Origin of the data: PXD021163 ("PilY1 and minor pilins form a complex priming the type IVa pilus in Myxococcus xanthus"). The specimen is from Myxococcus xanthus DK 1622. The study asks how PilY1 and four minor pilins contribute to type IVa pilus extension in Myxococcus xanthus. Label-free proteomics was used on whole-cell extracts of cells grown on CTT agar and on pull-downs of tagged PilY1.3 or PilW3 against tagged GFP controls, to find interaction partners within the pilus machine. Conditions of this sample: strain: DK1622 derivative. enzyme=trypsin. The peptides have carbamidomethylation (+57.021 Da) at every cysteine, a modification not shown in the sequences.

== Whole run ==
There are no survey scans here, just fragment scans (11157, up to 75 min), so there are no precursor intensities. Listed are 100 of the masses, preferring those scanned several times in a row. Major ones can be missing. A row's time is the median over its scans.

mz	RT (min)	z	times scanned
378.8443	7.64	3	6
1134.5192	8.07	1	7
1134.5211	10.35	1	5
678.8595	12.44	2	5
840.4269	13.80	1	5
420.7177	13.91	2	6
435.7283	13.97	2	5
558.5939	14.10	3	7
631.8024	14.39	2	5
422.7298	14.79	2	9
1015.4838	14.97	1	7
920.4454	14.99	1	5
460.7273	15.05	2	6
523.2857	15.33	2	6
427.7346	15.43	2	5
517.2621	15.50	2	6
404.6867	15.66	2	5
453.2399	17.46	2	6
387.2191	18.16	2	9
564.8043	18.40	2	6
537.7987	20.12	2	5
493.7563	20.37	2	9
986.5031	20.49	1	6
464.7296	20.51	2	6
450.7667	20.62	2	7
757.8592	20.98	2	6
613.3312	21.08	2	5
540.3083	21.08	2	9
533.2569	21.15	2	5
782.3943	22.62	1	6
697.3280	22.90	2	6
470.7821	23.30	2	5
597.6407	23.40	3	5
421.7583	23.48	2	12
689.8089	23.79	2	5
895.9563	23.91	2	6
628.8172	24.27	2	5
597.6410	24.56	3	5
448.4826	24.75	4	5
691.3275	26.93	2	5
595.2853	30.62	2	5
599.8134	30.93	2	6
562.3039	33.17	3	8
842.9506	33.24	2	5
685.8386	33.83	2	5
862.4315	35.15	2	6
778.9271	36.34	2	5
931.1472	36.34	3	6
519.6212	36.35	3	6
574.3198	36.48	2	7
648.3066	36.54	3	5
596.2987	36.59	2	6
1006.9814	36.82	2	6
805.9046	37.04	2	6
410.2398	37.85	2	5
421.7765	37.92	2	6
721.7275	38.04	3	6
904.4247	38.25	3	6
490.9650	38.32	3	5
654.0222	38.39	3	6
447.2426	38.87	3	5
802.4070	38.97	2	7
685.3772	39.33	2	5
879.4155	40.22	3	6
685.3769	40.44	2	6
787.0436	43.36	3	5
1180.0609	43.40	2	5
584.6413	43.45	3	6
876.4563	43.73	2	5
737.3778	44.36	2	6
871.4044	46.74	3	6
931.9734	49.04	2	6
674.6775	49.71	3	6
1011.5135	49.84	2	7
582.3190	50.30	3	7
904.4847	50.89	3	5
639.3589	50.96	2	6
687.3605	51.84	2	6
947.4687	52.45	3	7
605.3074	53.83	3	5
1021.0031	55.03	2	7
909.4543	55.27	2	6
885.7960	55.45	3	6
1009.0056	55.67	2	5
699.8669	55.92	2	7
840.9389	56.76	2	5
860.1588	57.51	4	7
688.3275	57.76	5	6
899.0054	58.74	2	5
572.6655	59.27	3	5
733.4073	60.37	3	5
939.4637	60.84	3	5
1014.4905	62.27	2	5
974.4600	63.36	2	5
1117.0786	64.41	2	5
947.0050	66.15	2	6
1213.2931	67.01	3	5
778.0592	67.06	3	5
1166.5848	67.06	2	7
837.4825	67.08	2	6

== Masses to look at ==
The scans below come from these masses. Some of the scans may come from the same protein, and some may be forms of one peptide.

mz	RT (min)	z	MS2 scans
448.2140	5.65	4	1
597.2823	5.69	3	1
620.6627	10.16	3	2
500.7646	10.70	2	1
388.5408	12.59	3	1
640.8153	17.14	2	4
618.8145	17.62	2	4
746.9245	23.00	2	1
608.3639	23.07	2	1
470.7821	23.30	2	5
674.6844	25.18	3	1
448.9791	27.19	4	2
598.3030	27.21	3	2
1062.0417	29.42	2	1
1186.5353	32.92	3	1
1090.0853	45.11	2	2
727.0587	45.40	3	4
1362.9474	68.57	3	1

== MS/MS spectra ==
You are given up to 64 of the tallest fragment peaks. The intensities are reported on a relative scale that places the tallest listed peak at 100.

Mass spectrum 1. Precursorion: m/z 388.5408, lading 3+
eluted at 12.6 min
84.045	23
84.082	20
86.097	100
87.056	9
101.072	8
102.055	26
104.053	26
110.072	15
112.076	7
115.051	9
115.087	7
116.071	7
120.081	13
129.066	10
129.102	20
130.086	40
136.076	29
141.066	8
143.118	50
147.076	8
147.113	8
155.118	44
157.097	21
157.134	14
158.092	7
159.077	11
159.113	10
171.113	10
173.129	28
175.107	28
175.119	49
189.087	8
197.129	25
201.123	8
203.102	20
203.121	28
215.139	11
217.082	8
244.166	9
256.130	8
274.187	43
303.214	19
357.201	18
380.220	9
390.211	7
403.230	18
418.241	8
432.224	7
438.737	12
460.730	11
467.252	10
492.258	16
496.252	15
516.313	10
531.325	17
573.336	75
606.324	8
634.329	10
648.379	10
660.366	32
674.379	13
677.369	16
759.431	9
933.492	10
Assignment: VMSSVEIDRK (99%)
From: Lipoprotein (MXAN_6185, Q1CZ57)
Peak identities:
y1+ +K: 147.113
y2+ +R: 303.214
y3+ +D: 418.241
y4+ +I: 531.325
y5+ +E: 660.366
y6+ +V: 759.431
y6++: 380.220
y8+ +SS: 933.492
y8++: 467.252
y1-H2O+: 129.102
y1-NH3+: 130.086
a2+: 203.121
E-H2O immonium: 84.045
K-NH3 immonium: 84.082
L/I immonium: 86.097
E immonium: 102.055
M immonium: 104.053

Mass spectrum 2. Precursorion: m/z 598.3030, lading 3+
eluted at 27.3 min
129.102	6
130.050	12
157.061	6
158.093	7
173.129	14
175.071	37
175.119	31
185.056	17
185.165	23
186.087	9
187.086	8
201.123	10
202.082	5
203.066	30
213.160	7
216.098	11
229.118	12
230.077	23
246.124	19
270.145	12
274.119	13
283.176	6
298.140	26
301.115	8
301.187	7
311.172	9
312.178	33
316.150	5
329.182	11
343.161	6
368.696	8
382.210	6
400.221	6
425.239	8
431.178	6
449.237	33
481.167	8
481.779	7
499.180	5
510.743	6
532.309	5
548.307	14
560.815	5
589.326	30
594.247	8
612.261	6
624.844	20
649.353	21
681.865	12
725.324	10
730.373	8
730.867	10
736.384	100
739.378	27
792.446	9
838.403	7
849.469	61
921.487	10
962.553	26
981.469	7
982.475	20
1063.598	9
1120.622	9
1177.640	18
Assignment: DSIDNAGGTLISTVHHR (99%)
From: Matrix-associated zinc metalloprotease FibA (fibA, Q1CZD2)
Peak identities:
y1+ +R: 175.119
y2+ +H: 312.178
y3+ +H: 449.237
y4+ +V: 548.307
y5+ +T: 649.353
y6+ +S: 736.384
y6++: 368.696
y7+ +I: 849.469
y7++: 425.239
y8+ +L: 962.553
y8++: 481.779
y9+ +T: 1063.598
y9++: 532.309
y10+ +G: 1120.622
y10++: 560.815
y11+ +G: 1177.640
y11++: 589.326
y12++ +A: 624.844
y13++ +N: 681.865
y14++ +D: 739.378
b2+ +DS: 203.066
b3+ +I: 316.150
b4+ +D: 431.178
y1-NH3+: 158.093
y14-H2O++: 730.373
y14-NH3++: 730.867
b2-H2O+: 185.056
b3-H2O+: 298.140
a2+: 175.071
internal SI-CO: 173.129
internal NA: 186.087
internal SI: 201.123
internal DN-CO: 202.082
internal GGT: 216.098
internal ID: 229.118
internal DN: 230.077
internal DNA: 301.115
internal GGTL: 329.182
internal IDN: 343.161

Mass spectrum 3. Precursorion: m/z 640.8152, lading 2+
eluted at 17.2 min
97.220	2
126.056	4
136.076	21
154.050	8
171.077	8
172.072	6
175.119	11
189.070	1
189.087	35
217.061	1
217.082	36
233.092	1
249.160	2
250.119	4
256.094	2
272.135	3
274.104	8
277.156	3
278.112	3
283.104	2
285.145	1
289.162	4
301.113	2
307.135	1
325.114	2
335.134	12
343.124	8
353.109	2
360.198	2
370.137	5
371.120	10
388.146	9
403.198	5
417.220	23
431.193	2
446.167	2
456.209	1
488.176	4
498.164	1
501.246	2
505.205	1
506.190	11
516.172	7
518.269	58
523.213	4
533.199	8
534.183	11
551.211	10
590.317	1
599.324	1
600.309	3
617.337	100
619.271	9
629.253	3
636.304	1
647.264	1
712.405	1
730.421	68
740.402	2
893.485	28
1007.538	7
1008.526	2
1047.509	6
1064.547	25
Assignment: SEGNYIVTGANR (99%)
From: Uncharacterized protein (MXAN_4860, Q1D2V4)
Peak identities:
y1+ +R: 175.119
y2+ +N: 289.162
y3+ +A: 360.198
y4+ +G: 417.220
y5+ +T: 518.269
y6+ +V: 617.337
y7+ +I: 730.421
y8+ +Y: 893.485
y10+ +GN: 1064.547
b2+ +SE: 217.082
b3+ +G: 274.104
b4+ +N: 388.146
b5+ +Y: 551.211
y2-NH3+: 272.135
y5-NH3+: 501.246
y6-H2O+: 599.324
y6-NH3+: 600.309
y7-H2O+: 712.405
b3-H2O+: 256.094
b4-H2O+: 370.137
b4-NH3+: 371.120
b5-H2O+: 533.199
b5-NH3+: 534.183
b6-NH3+: 647.264
a2+: 189.087
a5+: 523.213
internal GN: 172.072
internal YI-CO: 249.160
internal NY-CO: 250.119
internal YI: 277.156
internal NY: 278.112
internal EGN-H2O: 283.104
internal EGN: 301.113
internal GNY: 335.134
Y immonium: 136.076

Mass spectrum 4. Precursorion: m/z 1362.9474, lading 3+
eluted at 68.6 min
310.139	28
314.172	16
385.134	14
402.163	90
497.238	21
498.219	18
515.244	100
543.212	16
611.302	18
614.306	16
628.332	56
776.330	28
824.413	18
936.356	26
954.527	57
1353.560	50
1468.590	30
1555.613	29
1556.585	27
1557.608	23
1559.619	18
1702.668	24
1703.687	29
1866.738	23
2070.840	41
Assignment: SNAEIIVNLCVAATSTTNSAGFYFSDGNFVCHQSNYQ (90%)
From: Uncharacterized protein (MXAN_4860, Q1D2V4)
Peak identities:
y2+ +YQ: 310.139
y6+: 776.330
y7+ +C: 936.356
y11+: 1353.560
y12+ +D: 1468.590
y13+ +S: 1555.613
y14+ +F: 1702.668
b4+: 402.163
b5+ +I: 515.244
b6+ +I: 628.332
b9+ +VNL: 954.527
b4-NH3+: 385.134
b5-H2O+: 497.238
b5-NH3+: 498.219
b6-NH3+: 611.302
b8-NH3+: 824.413
internal AEI: 314.172

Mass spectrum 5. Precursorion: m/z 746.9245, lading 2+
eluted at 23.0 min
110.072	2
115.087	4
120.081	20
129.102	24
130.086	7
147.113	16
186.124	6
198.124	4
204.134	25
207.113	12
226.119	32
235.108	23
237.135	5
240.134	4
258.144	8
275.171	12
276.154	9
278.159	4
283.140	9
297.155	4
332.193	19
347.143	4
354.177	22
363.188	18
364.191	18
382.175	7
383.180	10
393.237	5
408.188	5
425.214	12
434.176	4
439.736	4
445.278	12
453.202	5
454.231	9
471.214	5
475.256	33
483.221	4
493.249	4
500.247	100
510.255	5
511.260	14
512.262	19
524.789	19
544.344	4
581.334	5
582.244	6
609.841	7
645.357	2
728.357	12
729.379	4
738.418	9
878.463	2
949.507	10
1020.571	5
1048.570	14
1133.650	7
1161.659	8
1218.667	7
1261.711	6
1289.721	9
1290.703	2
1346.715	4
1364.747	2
Assignment: HVRPGMTVAVLGAGK (99%)
From: L-erythro-3,5-diaminohexanoate dehydrogenase N-terminal domain-containing protein (MXAN_4391, Q1D459)
Peak identities:
y1+ +K: 147.113
y2+ +G: 204.134
y3+ +A: 275.171
y4+ +G: 332.193
y5+ +L: 445.278
y6+ +V: 544.344
b2+ +HV: 237.135
b3+ +R: 393.237
b8+: 878.463
b8++: 439.736
b9+ +A: 949.507
b9++: 475.256
b10+ +V: 1048.570
b10++: 524.789
b11+ +L: 1161.659
b11++: 581.334
b12+ +G: 1218.667
b12++: 609.841
b13+ +A: 1289.721
b13++: 645.357
y1-H2O+: 129.102
y1-NH3+: 130.086
y2-H2O+: 186.124
y3-NH3+: 258.144
a10+: 1020.571
prec-NH3++: 738.418
H immonium: 110.072

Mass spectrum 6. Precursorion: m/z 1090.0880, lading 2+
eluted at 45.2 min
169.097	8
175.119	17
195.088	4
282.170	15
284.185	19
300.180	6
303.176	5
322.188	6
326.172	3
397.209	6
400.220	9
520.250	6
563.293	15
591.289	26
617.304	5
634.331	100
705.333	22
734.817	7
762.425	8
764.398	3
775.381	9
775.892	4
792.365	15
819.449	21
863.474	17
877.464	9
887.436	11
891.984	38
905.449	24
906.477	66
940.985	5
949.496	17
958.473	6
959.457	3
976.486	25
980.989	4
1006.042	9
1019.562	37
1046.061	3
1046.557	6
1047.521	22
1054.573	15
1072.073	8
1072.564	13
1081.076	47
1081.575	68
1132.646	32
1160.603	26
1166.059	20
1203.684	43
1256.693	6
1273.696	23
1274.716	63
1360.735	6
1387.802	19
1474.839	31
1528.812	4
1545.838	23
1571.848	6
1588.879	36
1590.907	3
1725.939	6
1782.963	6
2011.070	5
Assignment: APLDGHNSLAALISGKPGSAFR (99%)
From: Cell surface protein (MXAN_4442, Q1D410)
Peak identities:
y1+ +R: 175.119
y2+ +F: 322.188
y6+: 634.331
y7+ +K: 762.425
y8+ +G: 819.449
y9+ +S: 906.477
y10+ +I: 1019.562
y11+ +L: 1132.646
y12+ +A: 1203.684
y13+ +A: 1274.716
y14+ +L: 1387.802
y15+ +S: 1474.839
y16+ +N: 1588.879
y17+ +H: 1725.939
y17++: 863.474
y18+ +G: 1782.963
y18++: 891.984
y19++ +D: 949.496
y20+ +L: 2011.070
y20++: 1006.042
y21++ +P: 1054.573
b2+ +AP: 169.097
b4+ +LD: 397.209
b6+ +GH: 591.289
b7+ +N: 705.333
b8+ +S: 792.365
b9+ +L: 905.449
b10+ +A: 976.486
b11+ +A: 1047.521
b12+ +L: 1160.603
b13+ +I: 1273.696
b14+ +S: 1360.735
b16+ +GK: 1545.838
y5-NH3+: 520.250
y6-NH3+: 617.304
y16-NH3+: 1571.848
y19-NH3++: 940.985
y21-NH3++: 1046.061
b9-H2O+: 887.436
b10-H2O+: 958.473
b10-NH3+: 959.457
b16-NH3+: 1528.812
a6+: 563.293
prec-H2O++: 1081.076
prec-NH3++: 1081.575
internal GH: 195.088
internal PLD: 326.172
y21-NH3++ isotope: 1046.557

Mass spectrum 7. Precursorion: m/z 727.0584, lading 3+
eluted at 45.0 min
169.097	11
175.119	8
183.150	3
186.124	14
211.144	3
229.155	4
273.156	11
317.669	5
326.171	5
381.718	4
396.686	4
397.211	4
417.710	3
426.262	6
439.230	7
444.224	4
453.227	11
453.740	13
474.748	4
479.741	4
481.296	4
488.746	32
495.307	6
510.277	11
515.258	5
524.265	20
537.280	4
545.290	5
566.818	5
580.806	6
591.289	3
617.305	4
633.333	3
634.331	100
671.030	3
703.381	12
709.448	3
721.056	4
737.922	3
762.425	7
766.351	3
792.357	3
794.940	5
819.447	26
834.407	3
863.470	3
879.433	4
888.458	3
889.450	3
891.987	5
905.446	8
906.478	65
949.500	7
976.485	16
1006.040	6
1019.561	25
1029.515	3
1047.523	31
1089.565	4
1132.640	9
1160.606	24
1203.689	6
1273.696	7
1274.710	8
Same neutral mass as scan 6, in a different charge state and at about the same time. Recurring here: that scan's y10+, y11+, y12+, y13+, y17++, y18++, y19++ and y20++.
Assignment: APLDGHNSLAALISGKPGSAFR (99%)
From: Cell surface protein (MXAN_4442, Q1D410)
Peak identities:
y1+ +R: 175.119
y5+: 537.280
y6+ +P: 634.331
y6++: 317.669
y7+ +K: 762.425
y7++: 381.718
y8+ +G: 819.447
y9+ +S: 906.478
y9++: 453.740
y10+ +I: 1019.561
y11+ +L: 1132.640
y12+ +A: 1203.689
y13+ +A: 1274.710
y15++ +SL: 737.922
y16++ +N: 794.940
y17++ +H: 863.470
y18++ +G: 891.987
y19++ +D: 949.500
y19+++: 633.333
y20++ +L: 1006.040
y20+++: 671.030
y21+++ +P: 703.381
b2+ +AP: 169.097
b4+ +LD: 397.211
b6+ +GH: 591.289
b8+ +NS: 792.357
b8++: 396.686
b9+ +L: 905.446
b9++: 453.227
b10+ +A: 976.485
b10++: 488.746
b11+ +A: 1047.523
b11++: 524.265
b12+ +L: 1160.606
b12++: 580.806
b13+ +I: 1273.696
y6-NH3+: 617.305
y9-NH3+: 889.450
b9-H2O++: 444.224
b10-H2O++: 479.741
b11-H2O+: 1029.515
b11-H2O++: 515.258
prec-H2O+++: 721.056
internal PL-CO: 183.150
internal GK: 186.124
internal PL: 211.144
internal SGK: 273.156
internal PLD: 326.171

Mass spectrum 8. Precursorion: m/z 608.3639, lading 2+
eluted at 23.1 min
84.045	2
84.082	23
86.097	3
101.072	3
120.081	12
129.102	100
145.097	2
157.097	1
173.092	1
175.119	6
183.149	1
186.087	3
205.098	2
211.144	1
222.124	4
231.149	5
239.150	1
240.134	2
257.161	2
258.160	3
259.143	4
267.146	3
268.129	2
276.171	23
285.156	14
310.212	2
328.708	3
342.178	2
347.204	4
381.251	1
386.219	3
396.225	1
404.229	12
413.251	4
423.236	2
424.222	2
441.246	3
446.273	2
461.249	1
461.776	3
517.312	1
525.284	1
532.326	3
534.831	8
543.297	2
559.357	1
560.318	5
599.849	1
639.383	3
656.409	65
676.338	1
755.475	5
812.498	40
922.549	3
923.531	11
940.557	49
Assignment: FKQGVPLVATR (99%)
From: Cell surface protein (MXAN_4442, Q1D410)
Peak identities:
y1+ +R: 175.119
y3+ +AT: 347.204
y4+ +V: 446.273
y5+ +L: 559.357
y6+ +P: 656.409
y6++: 328.708
y7+ +V: 755.475
y8+ +G: 812.498
y10++ +KQ: 534.831
b2+ +FK: 276.171
b3+ +Q: 404.229
b4+ +G: 461.249
b5+ +V: 560.318
b9+: 940.557
y6-NH3+: 639.383
b2-H2O+: 258.160
b2-NH3+: 259.143
b3-H2O+: 386.219
b5-NH3+: 543.297
b9-H2O+: 922.549
b9-NH3+: 923.531
b9-H2O++: 461.776
a5+: 532.326
prec-NH3++: 599.849
internal GV-CO: 129.102
internal AT-CO: 145.097
internal GV: 157.097
internal AT: 173.092
internal PL-CO: 183.149
internal QG: 186.087
internal PL: 211.144
internal KQ: 257.161
internal QGV: 285.156
internal VPL: 310.212
internal PLVA: 381.251
internal KQGV: 413.251
Q-NH3 immonium: 84.045
K-NH3 immonium: 84.082
L/I immonium: 86.097
Q immonium: 101.072
F immonium: 120.081

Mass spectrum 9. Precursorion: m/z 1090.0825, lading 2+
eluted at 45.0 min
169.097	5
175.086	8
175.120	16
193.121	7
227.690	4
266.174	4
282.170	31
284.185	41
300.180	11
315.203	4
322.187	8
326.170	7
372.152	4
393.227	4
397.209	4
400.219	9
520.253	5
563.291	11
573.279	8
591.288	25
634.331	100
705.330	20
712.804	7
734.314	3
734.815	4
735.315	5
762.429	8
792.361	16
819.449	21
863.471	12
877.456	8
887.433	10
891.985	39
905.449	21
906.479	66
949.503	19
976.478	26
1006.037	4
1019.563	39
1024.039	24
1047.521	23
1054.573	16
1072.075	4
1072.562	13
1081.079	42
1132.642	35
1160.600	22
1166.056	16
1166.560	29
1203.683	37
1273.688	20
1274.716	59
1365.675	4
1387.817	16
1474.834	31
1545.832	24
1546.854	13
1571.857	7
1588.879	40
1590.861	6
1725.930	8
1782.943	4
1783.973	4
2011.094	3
The same neutral mass as scan 7, at another charge and at about the same time. Recurring here: scan 7's y10+, y11+, y12+, y13+, y17++, y18++, y19++ and y20++.
Assignment: APLDGHNSLAALISGKPGSAFR (99%)
From: Cell surface protein (MXAN_4442, Q1D410)
Peak identities:
y1+ +R: 175.120
y2+ +F: 322.187
y3+ +A: 393.227
y6+ +PGS: 634.331
y7+ +K: 762.429
y8+ +G: 819.449
y9+ +S: 906.479
y10+ +I: 1019.563
y11+ +L: 1132.642
y12+ +A: 1203.683
y13+ +A: 1274.716
y14+ +L: 1387.817
y15+ +S: 1474.834
y16+ +N: 1588.879
y17+ +H: 1725.930
y17++: 863.471
y18+ +G: 1782.943
y18++: 891.985
y19++ +D: 949.503
y20+ +L: 2011.094
y20++: 1006.037
y21++ +P: 1054.573
b2+ +AP: 169.097
b4+ +LD: 397.209
b6+ +GH: 591.288
b7+ +N: 705.330
b8+ +S: 792.361
b9+ +L: 905.449
b10+ +A: 976.478
b11+ +A: 1047.521
b12+ +L: 1160.600
b13+ +I: 1273.688
b16+ +SGK: 1545.832
y5-NH3+: 520.253
y16-NH3+: 1571.857
b6-H2O+: 573.279
b9-H2O+: 887.433
a6+: 563.291
a9+: 877.456
prec-H2O++: 1081.079
internal PLD: 326.170

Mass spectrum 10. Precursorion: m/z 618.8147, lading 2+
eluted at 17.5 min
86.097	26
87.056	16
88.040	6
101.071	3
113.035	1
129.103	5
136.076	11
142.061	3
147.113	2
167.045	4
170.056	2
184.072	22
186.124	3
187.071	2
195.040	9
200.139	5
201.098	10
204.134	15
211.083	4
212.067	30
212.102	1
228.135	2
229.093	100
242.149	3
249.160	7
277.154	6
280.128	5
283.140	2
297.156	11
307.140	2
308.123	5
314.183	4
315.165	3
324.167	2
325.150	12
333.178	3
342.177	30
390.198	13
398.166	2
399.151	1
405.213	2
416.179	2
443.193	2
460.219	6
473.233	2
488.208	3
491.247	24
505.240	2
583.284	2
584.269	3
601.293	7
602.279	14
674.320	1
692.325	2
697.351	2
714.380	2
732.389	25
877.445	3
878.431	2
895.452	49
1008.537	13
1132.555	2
Assignment: NNIYIQTGEGK (99%)
From: Matrix-associated zinc metalloprotease FibA (fibA, Q1CZD2)
Peak identities:
y1+ +K: 147.113
y2+ +G: 204.134
y3+ +E: 333.178
y4+ +G: 390.198
y5+ +T: 491.247
y7+ +IQ: 732.389
y8+ +Y: 895.452
y9+ +I: 1008.537
b2+ +NN: 229.093
b3+ +I: 342.177
b4+ +Y: 505.240
y1-H2O+: 129.103
y2-H2O+: 186.124
y3-H2O+: 315.165
y5-H2O+: 473.233
y6-NH3+: 602.279
y7-H2O+: 714.380
y8-H2O+: 877.445
y8-NH3+: 878.431
b2-H2O+: 211.083
b2-NH3+: 212.067
b3-H2O+: 324.167
b3-NH3+: 325.150
b5-NH3+: 601.293
a1+: 87.056
a2+: 201.098
a3+: 314.183
internal GE: 187.071
internal NI-CO: 200.139
internal NI: 228.135
internal IQ: 242.149
internal IY-CO: 249.160
internal IY: 277.154
internal YIQ: 405.213
internal QTGE: 416.179
L/I immonium: 86.097
Q immonium: 101.071
Y immonium: 136.076

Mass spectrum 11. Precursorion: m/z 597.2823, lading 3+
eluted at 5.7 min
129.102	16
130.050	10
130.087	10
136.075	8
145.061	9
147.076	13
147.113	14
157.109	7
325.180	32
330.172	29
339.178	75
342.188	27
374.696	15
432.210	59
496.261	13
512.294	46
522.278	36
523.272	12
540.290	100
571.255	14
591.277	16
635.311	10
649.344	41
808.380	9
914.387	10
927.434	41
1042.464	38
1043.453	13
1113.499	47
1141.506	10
Assignment: RGGAPTHADYDCRSVK (90%)
From: Matrix-associated zinc metalloprotease FibA (fibA, Q1CZD2)
Peak identities:
y1+ +K: 147.113
y5+: 649.344
y5++: 325.180
y7+ +YD: 927.434
y8+ +D: 1042.464
y9+ +A: 1113.499
b4+: 342.188
b6+ +PT: 540.290
b7++ +H: 339.178
b8++ +A: 374.696
b9++ +D: 432.210
b11+ +YD: 1141.506
b11++: 571.255
y1-H2O+: 129.102
y1-NH3+: 130.087
b6-H2O+: 522.278
b7-H2O++: 330.172
a6+: 512.294
prec-H2O+++: 591.277
Y immonium: 136.075

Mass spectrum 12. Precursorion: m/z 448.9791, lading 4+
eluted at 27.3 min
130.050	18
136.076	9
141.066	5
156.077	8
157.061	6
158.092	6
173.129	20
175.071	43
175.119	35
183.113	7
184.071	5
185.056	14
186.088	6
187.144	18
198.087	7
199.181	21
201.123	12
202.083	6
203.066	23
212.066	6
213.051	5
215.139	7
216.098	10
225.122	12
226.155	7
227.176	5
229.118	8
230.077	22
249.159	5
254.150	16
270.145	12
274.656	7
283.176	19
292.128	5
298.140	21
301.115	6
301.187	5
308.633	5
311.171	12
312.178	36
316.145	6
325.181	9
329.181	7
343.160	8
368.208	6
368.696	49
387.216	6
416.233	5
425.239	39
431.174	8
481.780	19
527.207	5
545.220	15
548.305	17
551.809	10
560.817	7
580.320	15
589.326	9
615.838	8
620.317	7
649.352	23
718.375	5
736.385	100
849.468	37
The same neutral mass as scan 2, in a different charge state and at about the same time. Shared peaks include scan 2's y5+, y6+, y6++, y7+, y7++, y8++, y10++ and y11++.
Assignment: DSIDNAGGTLISTVHHR (99%)
From: Matrix-associated zinc metalloprotease FibA (fibA, Q1CZD2)
Peak identities:
y1+ +R: 175.119
y2+ +H: 312.178
y3++ +H: 225.122
y4+ +V: 548.305
y4++: 274.656
y5+ +T: 649.352
y5++: 325.181
y6+ +S: 736.385
y6++: 368.696
y7+ +I: 849.468
y7++: 425.239
y8++ +L: 481.780
y10++ +GT: 560.817
y11++ +G: 589.326
b2+ +DS: 203.066
b4+ +ID: 431.174
b5+ +N: 545.220
y1-NH3+: 158.092
y6-H2O+: 718.375
y7-H2O++: 416.233
y10-H2O++: 551.809
y11-H2O++: 580.320
y12-H2O++: 615.838
b2-H2O+: 185.056
b3-H2O+: 298.140
b5-H2O+: 527.207
a2+: 175.071
internal SI-CO: 173.129
internal SI-H2O: 183.113
internal NA: 186.088
internal TL-CO: 187.144
internal GGT-H2O: 198.087
internal LI-CO: 199.181
internal SI: 201.123
internal DN-CO: 202.083
internal TL: 215.139
internal GGT: 216.098
internal LI: 227.176
internal ID: 229.118
internal DN: 230.077
internal DNA: 301.115
internal GGTL: 329.181
internal IDN: 343.160

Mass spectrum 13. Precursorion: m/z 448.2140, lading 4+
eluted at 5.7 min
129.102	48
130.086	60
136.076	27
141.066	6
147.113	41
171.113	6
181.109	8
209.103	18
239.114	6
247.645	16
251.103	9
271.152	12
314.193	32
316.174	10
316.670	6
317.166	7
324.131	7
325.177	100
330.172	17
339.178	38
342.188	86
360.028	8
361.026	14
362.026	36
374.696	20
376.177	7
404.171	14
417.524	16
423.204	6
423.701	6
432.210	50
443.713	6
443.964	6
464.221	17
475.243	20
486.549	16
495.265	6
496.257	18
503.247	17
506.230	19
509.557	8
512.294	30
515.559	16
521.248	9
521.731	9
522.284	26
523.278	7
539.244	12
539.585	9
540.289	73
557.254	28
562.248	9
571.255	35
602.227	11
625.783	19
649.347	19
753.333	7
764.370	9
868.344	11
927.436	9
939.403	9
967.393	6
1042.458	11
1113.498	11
Same neutral mass as scan 11, at another charge and at about the same time. The peaks in common include that scan's b9++, b11++, y1+, y5+, y5++, y7+, y8+ and y9+.
Assignment: RGGAPTHADYDCRSVK (99%)
From: Matrix-associated zinc metalloprotease FibA (fibA, Q1CZD2)
Peak identities:
y1+ +K: 147.113
y5+: 649.347
y5++: 325.177
y6+ +D: 764.370
y7+ +Y: 927.436
y7++: 464.221
y8+ +D: 1042.458
y8++: 521.731
y9+ +A: 1113.498
y9++: 557.254
y10++ +H: 625.783
y10+++: 417.524
b3+ +RGG: 271.152
b4+ +A: 342.188
b6+ +PT: 540.289
b7++ +H: 339.178
b8++ +A: 374.696
b9++ +D: 432.210
b11++ +YD: 571.255
b13+++ +CR: 486.549
b14+++ +S: 515.559
y1-H2O+: 129.102
y1-NH3+: 130.086
y5-H2O++: 316.174
b7-H2O++: 330.172
b9-H2O++: 423.204
b11-H2O++: 562.248
a4+: 314.193
a6+: 512.294
prec-H2O++++: 443.713
internal HA-CO: 181.109
internal HA: 209.103
internal TH: 239.114
internal HAD: 324.131
internal CRS: 404.171
Y immonium: 136.076
prec-H2O++++ isotope: 443.964

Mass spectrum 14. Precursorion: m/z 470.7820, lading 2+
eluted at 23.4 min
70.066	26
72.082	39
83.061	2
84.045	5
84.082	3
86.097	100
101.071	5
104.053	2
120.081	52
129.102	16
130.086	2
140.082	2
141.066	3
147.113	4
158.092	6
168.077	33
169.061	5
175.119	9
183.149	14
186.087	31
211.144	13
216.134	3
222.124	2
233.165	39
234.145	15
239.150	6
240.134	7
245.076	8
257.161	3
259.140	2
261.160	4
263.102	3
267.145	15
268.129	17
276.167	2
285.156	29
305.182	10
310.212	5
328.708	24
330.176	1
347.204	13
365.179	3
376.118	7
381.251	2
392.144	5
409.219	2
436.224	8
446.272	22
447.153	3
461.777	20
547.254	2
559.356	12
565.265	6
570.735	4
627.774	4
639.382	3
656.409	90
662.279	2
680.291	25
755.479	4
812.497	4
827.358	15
Relative to scan 8, the neutral mass is about 275.16 Da lighter. Recurring here: scan 8's y1+, y3+, y4+, y5+, y6+, y6++, y7+ and y8+. Shifted by that mass: scan 8's b4+ to 186.087 (b2+ here), b5+ to 285.156 (b3+ here).
Assignment: QGVPLVATR (99%)
From: Cell surface protein (MXAN_4442, Q1D410)
Peak identities:
y1+ +R: 175.119
y2+ +T: 276.167
y3+ +A: 347.204
y4+ +V: 446.272
y5+ +L: 559.356
y6+ +P: 656.409
y6++: 328.708
y7+ +V: 755.479
y8+ +G: 812.497
b2+ +QG: 186.087
b3+ +V: 285.156
y2-NH3+: 259.140
y3-NH3+: 330.176
y6-NH3+: 639.382
b2-H2O+: 168.077
b2-NH3+: 169.061
b3-H2O+: 267.145
b3-NH3+: 268.129
b4-NH3+: 365.179
a1+: 101.071
a2+: 158.092
a3+: 257.161
prec-H2O++: 461.777
internal PL-CO: 183.149
internal PL: 211.144
internal VPL: 310.212
internal PLVA: 381.251
P immonium: 70.066
V immonium: 72.082
Q-NH3 immonium: 84.045
L/I immonium: 86.097
Apparently also in the isolation window: LFDEMASK (2+, m/z 470.73): y1+ 147.113, y2+ 234.145, b2+ 261.160, y3+ 305.182, y4+ 436.224, y5+ 565.265, y6+ 680.291, y7+ 827.358

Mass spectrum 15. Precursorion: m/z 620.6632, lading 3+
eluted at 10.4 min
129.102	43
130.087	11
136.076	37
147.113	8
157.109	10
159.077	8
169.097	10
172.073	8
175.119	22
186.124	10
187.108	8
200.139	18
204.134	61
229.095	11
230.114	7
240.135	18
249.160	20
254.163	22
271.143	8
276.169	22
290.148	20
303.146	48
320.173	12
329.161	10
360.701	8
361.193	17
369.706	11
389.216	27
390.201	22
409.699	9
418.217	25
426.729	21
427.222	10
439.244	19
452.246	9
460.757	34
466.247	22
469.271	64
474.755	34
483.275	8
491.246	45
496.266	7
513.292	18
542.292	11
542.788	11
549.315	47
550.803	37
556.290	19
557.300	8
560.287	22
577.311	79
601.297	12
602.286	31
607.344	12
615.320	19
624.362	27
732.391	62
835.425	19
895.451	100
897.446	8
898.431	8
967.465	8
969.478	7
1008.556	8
Relative to scan 10, the neutral mass is about 623.35 Da heavier. Recurring here: scan 10's y1+, y2+, y4+, y5+, y7+, y8+ and y9+.
Assignment: RPGQGKNNIYIQTGEGK (99%)
From: Matrix-associated zinc metalloprotease FibA (fibA, Q1CZD2)
Peak identities:
y1+ +K: 147.113
y2+ +G: 204.134
y4+ +GE: 390.201
y5+ +T: 491.246
y7+ +IQ: 732.391
y8+ +Y: 895.451
y9+ +I: 1008.556
b2+ +RP: 254.163
b4+ +GQ: 439.244
b5+ +G: 496.266
b6+ +K: 624.362
b7++ +N: 369.706
b8++ +N: 426.729
b9++ +I: 483.275
y1-H2O+: 129.102
y1-NH3+: 130.087
y2-H2O+: 186.124
y2-NH3+: 187.108
y6-H2O+: 601.297
y6-NH3+: 602.286
b6-NH3+: 607.344
b7-H2O++: 360.701
b7-NH3++: 361.193
b8-NH3+: 835.425
b8-NH3++: 418.217
b9-NH3++: 474.755
b10-NH3++: 556.290
internal TG: 159.077
internal NN: 229.095
internal QT: 230.114
Y immonium: 136.076

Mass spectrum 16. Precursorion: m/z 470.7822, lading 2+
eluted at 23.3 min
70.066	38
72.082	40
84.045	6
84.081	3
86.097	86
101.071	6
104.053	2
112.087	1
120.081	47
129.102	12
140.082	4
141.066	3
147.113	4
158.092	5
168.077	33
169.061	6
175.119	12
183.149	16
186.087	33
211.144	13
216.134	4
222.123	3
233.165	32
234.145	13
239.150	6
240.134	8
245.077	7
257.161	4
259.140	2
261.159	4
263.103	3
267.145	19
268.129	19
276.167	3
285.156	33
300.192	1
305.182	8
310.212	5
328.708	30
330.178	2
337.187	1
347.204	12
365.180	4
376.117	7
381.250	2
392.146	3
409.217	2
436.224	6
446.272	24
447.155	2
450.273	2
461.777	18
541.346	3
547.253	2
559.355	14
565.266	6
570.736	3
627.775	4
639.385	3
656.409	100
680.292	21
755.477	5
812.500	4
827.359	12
Same precursor as scan 14 and at about the same time. Shared peaks include that scan's y2+, y3+, y4+, y5+, y6+, y6++, y7+ and y8+.
Assignment: QGVPLVATR (99%)
From: Cell surface protein (MXAN_4442, Q1D410)
Peak identities:
y1+ +R: 175.119
y2+ +T: 276.167
y3+ +A: 347.204
y4+ +V: 446.272
y5+ +L: 559.355
y6+ +P: 656.409
y6++: 328.708
y7+ +V: 755.477
y8+ +G: 812.500
b2+ +QG: 186.087
b3+ +V: 285.156
y2-NH3+: 259.140
y3-NH3+: 330.178
y5-H2O+: 541.346
y6-NH3+: 639.385
b2-H2O+: 168.077
b2-NH3+: 169.061
b3-H2O+: 267.145
b3-NH3+: 268.129
b4-NH3+: 365.180
a1+: 101.071
a2+: 158.092
a3+: 257.161
prec-H2O++: 461.777
internal PL-CO: 183.149
internal PL: 211.144
internal VPL: 310.212
internal PLVA: 381.250
P immonium: 70.066
V immonium: 72.082
Q-NH3 immonium: 84.045
L/I immonium: 86.097
R-NH3 immonium: 112.087
Apparently also in the isolation window: LFDEMASK (2+, m/z 470.73): y1+ 147.113, y2+ 234.145, b2+ 261.159, y3+ 305.182, y4+ 436.224, y5+ 565.266, y6+ 680.292, y7+ 827.359

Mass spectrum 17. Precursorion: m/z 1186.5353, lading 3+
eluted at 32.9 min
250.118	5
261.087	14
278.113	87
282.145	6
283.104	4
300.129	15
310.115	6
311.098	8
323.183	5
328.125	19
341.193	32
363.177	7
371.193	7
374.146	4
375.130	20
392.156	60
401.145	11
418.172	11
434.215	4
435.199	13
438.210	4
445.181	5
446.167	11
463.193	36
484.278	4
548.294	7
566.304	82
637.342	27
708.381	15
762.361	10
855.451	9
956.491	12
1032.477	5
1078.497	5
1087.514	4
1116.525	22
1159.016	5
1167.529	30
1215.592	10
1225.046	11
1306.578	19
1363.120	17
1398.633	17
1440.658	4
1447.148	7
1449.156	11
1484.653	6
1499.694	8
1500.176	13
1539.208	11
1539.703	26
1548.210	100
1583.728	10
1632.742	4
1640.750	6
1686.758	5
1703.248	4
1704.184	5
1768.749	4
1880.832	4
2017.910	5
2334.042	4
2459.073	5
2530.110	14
Assignment: YNNAPTTALYDCRPYAGGNNEVCTFAAPQHGK (99%)
From: Matrix-associated zinc metalloprotease FibA (fibA, Q1CZD2)
Peak identities:
y3+ +HGK: 341.193
y5+ +PQ: 566.304
y6+ +A: 637.342
y7+ +A: 708.381
y8+ +F: 855.451
y9+ +T: 956.491
y10+ +C: 1116.525
y11+ +V: 1215.592
y16+: 1686.758
y19+ +PYA: 2017.910
y20++ +R: 1087.514
y21+ +C: 2334.042
y21++: 1167.529
y22++ +D: 1225.046
y23++ +Y: 1306.578
y24++ +L: 1363.120
y25++ +A: 1398.633
y26++ +T: 1449.156
y27++ +T: 1499.694
y28++ +P: 1548.210
y29++ +A: 1583.728
y30++ +N: 1640.750
b2+ +YN: 278.113
b3+ +N: 392.156
b4+ +A: 463.193
y3-H2O+: 323.183
y13-H2O+: 1440.658
y21-NH3++: 1159.016
y28-H2O++: 1539.208
y28-NH3++: 1539.703
b2-NH3+: 261.087
b3-H2O+: 374.146
b3-NH3+: 375.130
b4-H2O+: 445.181
b4-NH3+: 446.167
a2+: 250.118
a4+: 435.199
internal NNA: 300.129
internal PQH: 363.177
internal APTT: 371.193
internal APQH: 434.215
internal PTTAL: 484.278

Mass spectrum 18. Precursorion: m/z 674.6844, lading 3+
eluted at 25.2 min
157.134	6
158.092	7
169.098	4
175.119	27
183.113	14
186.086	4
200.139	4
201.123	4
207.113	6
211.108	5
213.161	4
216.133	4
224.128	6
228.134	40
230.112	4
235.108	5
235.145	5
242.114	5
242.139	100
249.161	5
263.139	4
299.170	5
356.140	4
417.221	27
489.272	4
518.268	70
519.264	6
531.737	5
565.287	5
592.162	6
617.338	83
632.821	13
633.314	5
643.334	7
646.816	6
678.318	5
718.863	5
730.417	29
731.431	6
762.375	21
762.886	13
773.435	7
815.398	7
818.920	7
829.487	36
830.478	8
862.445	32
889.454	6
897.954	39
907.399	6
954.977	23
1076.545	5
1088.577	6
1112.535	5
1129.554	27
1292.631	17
Relative to scan 3, the neutral mass is about 741.42 Da heavier. The peaks in common include that scan's y1+, y4+, y5+, y6+ and y7+. Shifted by that mass: scan 3's b4+ to 1129.554 (b11+ here), b5+ to 1292.631 (b12+ here).
Assignment: LNASISRSEGNYIVTGANR (99%)
From: Uncharacterized protein (MXAN_4860, Q1D2V4)
Peak identities:
y1+ +R: 175.119
y4+ +GAN: 417.221
y5+ +T: 518.268
y6+ +V: 617.338
y7+ +I: 730.417
y13++: 718.863
y14++ +S: 762.375
y15++ +I: 818.920
y16++ +S: 862.445
y17++ +A: 897.954
y18++ +N: 954.977
b2+ +LN: 228.134
b3+ +A: 299.170
b11+: 1129.554
b11++: 565.287
b12+ +Y: 1292.631
b12++: 646.816
y1-NH3+: 158.092
y17-NH3++: 889.454
b2-NH3+: 211.108
b11-NH3+: 1112.535
a2+: 200.139
internal SI-H2O: 183.113
internal NA: 186.086
internal SI: 201.123
internal IV: 213.161
internal TGA: 230.112

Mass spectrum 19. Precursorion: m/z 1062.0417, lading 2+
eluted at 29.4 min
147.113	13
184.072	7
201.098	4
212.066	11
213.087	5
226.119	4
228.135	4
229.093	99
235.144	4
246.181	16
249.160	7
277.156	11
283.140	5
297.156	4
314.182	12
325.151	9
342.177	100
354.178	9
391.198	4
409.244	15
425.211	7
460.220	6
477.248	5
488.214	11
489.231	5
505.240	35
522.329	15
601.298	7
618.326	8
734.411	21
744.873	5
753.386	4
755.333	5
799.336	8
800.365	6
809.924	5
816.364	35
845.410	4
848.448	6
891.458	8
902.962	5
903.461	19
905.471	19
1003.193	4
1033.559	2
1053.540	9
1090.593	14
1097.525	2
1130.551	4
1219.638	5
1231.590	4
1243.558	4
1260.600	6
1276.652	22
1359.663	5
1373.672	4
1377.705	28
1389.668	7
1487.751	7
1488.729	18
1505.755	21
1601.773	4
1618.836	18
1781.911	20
Compared with scan 10, the neutral mass is about 886.45 Da heavier. The peaks in common include scan 10's b2+, b3+, b4+ and y1+. Shifted by that mass: scan 10's y2+ to 1090.593 (y10+ here), y3+ to 1219.638 (y11+ here), y4+ to 1276.652 (y12+ here), y5+ to 1377.705 (y13+ here), y7+ to 1618.836 (y15+ here).
Assignment: NNIYIQTGEGKGNPDLYVK (99%)
From: Matrix-associated zinc metalloprotease FibA (fibA, Q1CZD2)
Peak identities:
y1+ +K: 147.113
y2+ +V: 246.181
y3+ +Y: 409.244
y4+ +L: 522.329
y6+ +PD: 734.411
y7+ +N: 848.448
y8+ +G: 905.471
y9+ +K: 1033.559
y10+ +G: 1090.593
y11+ +E: 1219.638
y12+ +G: 1276.652
y13+ +T: 1377.705
y14+ +Q: 1505.755
y14++: 753.386
y15+ +I: 1618.836
y15++: 809.924
y16+ +Y: 1781.911
y16++: 891.458
b2+ +NN: 229.093
b3+ +I: 342.177
b4+ +Y: 505.240
b5+ +I: 618.326
b13+: 1389.668
b15+ +PD: 1601.773
y14-H2O+: 1487.751
y14-NH3+: 1488.729
y14-NH3++: 744.873
b2-NH3+: 212.066
b3-NH3+: 325.151
b4-NH3+: 488.214
b5-NH3+: 601.298
a2+: 201.098
a3+: 314.182
a4+: 477.248
prec-NH3++: 1053.540
internal PD: 213.087
internal NI: 228.135
internal IY-CO: 249.160
internal IY: 277.156
internal NIY: 391.198
internal PDLY: 489.231

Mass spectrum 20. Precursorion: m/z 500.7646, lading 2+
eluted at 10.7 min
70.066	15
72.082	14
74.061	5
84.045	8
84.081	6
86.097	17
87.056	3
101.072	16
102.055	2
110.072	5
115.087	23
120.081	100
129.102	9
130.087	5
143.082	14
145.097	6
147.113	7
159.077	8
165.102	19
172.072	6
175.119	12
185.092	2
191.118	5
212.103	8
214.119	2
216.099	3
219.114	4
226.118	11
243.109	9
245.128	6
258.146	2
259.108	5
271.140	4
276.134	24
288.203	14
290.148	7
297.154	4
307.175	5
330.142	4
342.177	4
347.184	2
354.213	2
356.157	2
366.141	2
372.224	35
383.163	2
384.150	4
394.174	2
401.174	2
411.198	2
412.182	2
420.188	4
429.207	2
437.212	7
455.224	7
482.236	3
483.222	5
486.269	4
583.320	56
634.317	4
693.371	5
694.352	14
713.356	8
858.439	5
Assignment: AAFQPNPQK (99%)
From: Lipoprotein (MXAN_6185, Q1CZ57)
Peak identities:
y1+ +K: 147.113
y3+ +PQ: 372.224
y4+ +N: 486.269
y5+ +P: 583.320
y7+ +FQ: 858.439
b2+ +AA: 143.082
b3+ +F: 290.148
y1-H2O+: 129.102
y1-NH3+: 130.087
y2-NH3+: 258.146
y3-H2O+: 354.213
y6-NH3+: 694.352
a2+: 115.087
internal AF-CO: 191.118
internal PN: 212.103
internal AF: 219.114
internal QP: 226.118
internal FQ: 276.134
internal QPNP: 437.212
P immonium: 70.066
Q-NH3 immonium: 84.045
K-NH3 immonium: 84.081
N immonium: 87.056
Q immonium: 101.072
F immonium: 120.081

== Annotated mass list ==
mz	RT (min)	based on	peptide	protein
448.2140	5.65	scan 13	RGGAPTHADYDCRSVK	fibA
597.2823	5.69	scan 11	RGGAPTHADYDCRSVK	fibA
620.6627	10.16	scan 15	RPGQGKNNIYIQTGEGK	fibA
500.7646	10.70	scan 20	AAFQPNPQK	Lipoprotein (Q1CZ57)
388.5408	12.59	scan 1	VMSSVEIDRK	Lipoprotein (Q1CZ57)
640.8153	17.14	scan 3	SEGNYIVTGANR	Uncharacterized protein (Q1D2V4)
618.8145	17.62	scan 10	NNIYIQTGEGK	fibA
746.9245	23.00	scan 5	HVRPGMTVAVLGAGK	L-erythro-3,5-diaminohexanoate dehydrogenase N-terminal domain-containing protein (Q1D459)
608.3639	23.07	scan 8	FKQGVPLVATR	Cell surface protein (Q1D410)
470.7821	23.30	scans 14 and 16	QGVPLVATR	Cell surface protein (Q1D410)
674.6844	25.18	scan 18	LNASISRSEGNYIVTGANR	Uncharacterized protein (Q1D2V4)
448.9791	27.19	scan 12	DSIDNAGGTLISTVHHR	fibA
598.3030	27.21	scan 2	DSIDNAGGTLISTVHHR	fibA
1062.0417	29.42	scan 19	NNIYIQTGEGKGNPDLYVK	fibA
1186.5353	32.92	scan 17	YNNAPTTALYDCRPYAGGNNEVCTFAAPQHGK	fibA
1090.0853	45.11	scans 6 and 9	APLDGHNSLAALISGKPGSAFR	Cell surface protein (Q1D410)
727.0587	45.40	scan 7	APLDGHNSLAALISGKPGSAFR	Cell surface protein (Q1D410)
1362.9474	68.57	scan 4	SNAEIIVNLCVAATSTTNSAGFYFSDGNFVCHQSNYQ	Uncharacterized protein (Q1D2V4)

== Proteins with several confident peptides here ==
- Scans 1 and 20: 2 peptides of Lipoprotein (MXAN_6185, Q1CZ57). These scans cover residues 111-120 and 150-158 of its 274 residues.
- Scans 2, 10, 11, 12, 13, 15, 17 and 19: 6 peptides of Matrix-associated zinc metalloprotease FibA (fibA, Q1CZD2). These scans cover residues 290-306, 576-607 and 661-701 of its 744 residues.
- Scans 3, 4 and 18: 3 peptides of Uncharacterized protein (MXAN_4860, Q1D2V4). These scans cover residues 267-322 of its 322 residues.
- Scans 6, 7, 8, 9, 14 and 16: 3 peptides of Cell surface protein (MXAN_4442, Q1D410). These scans cover residues 472-504 of its 598 residues.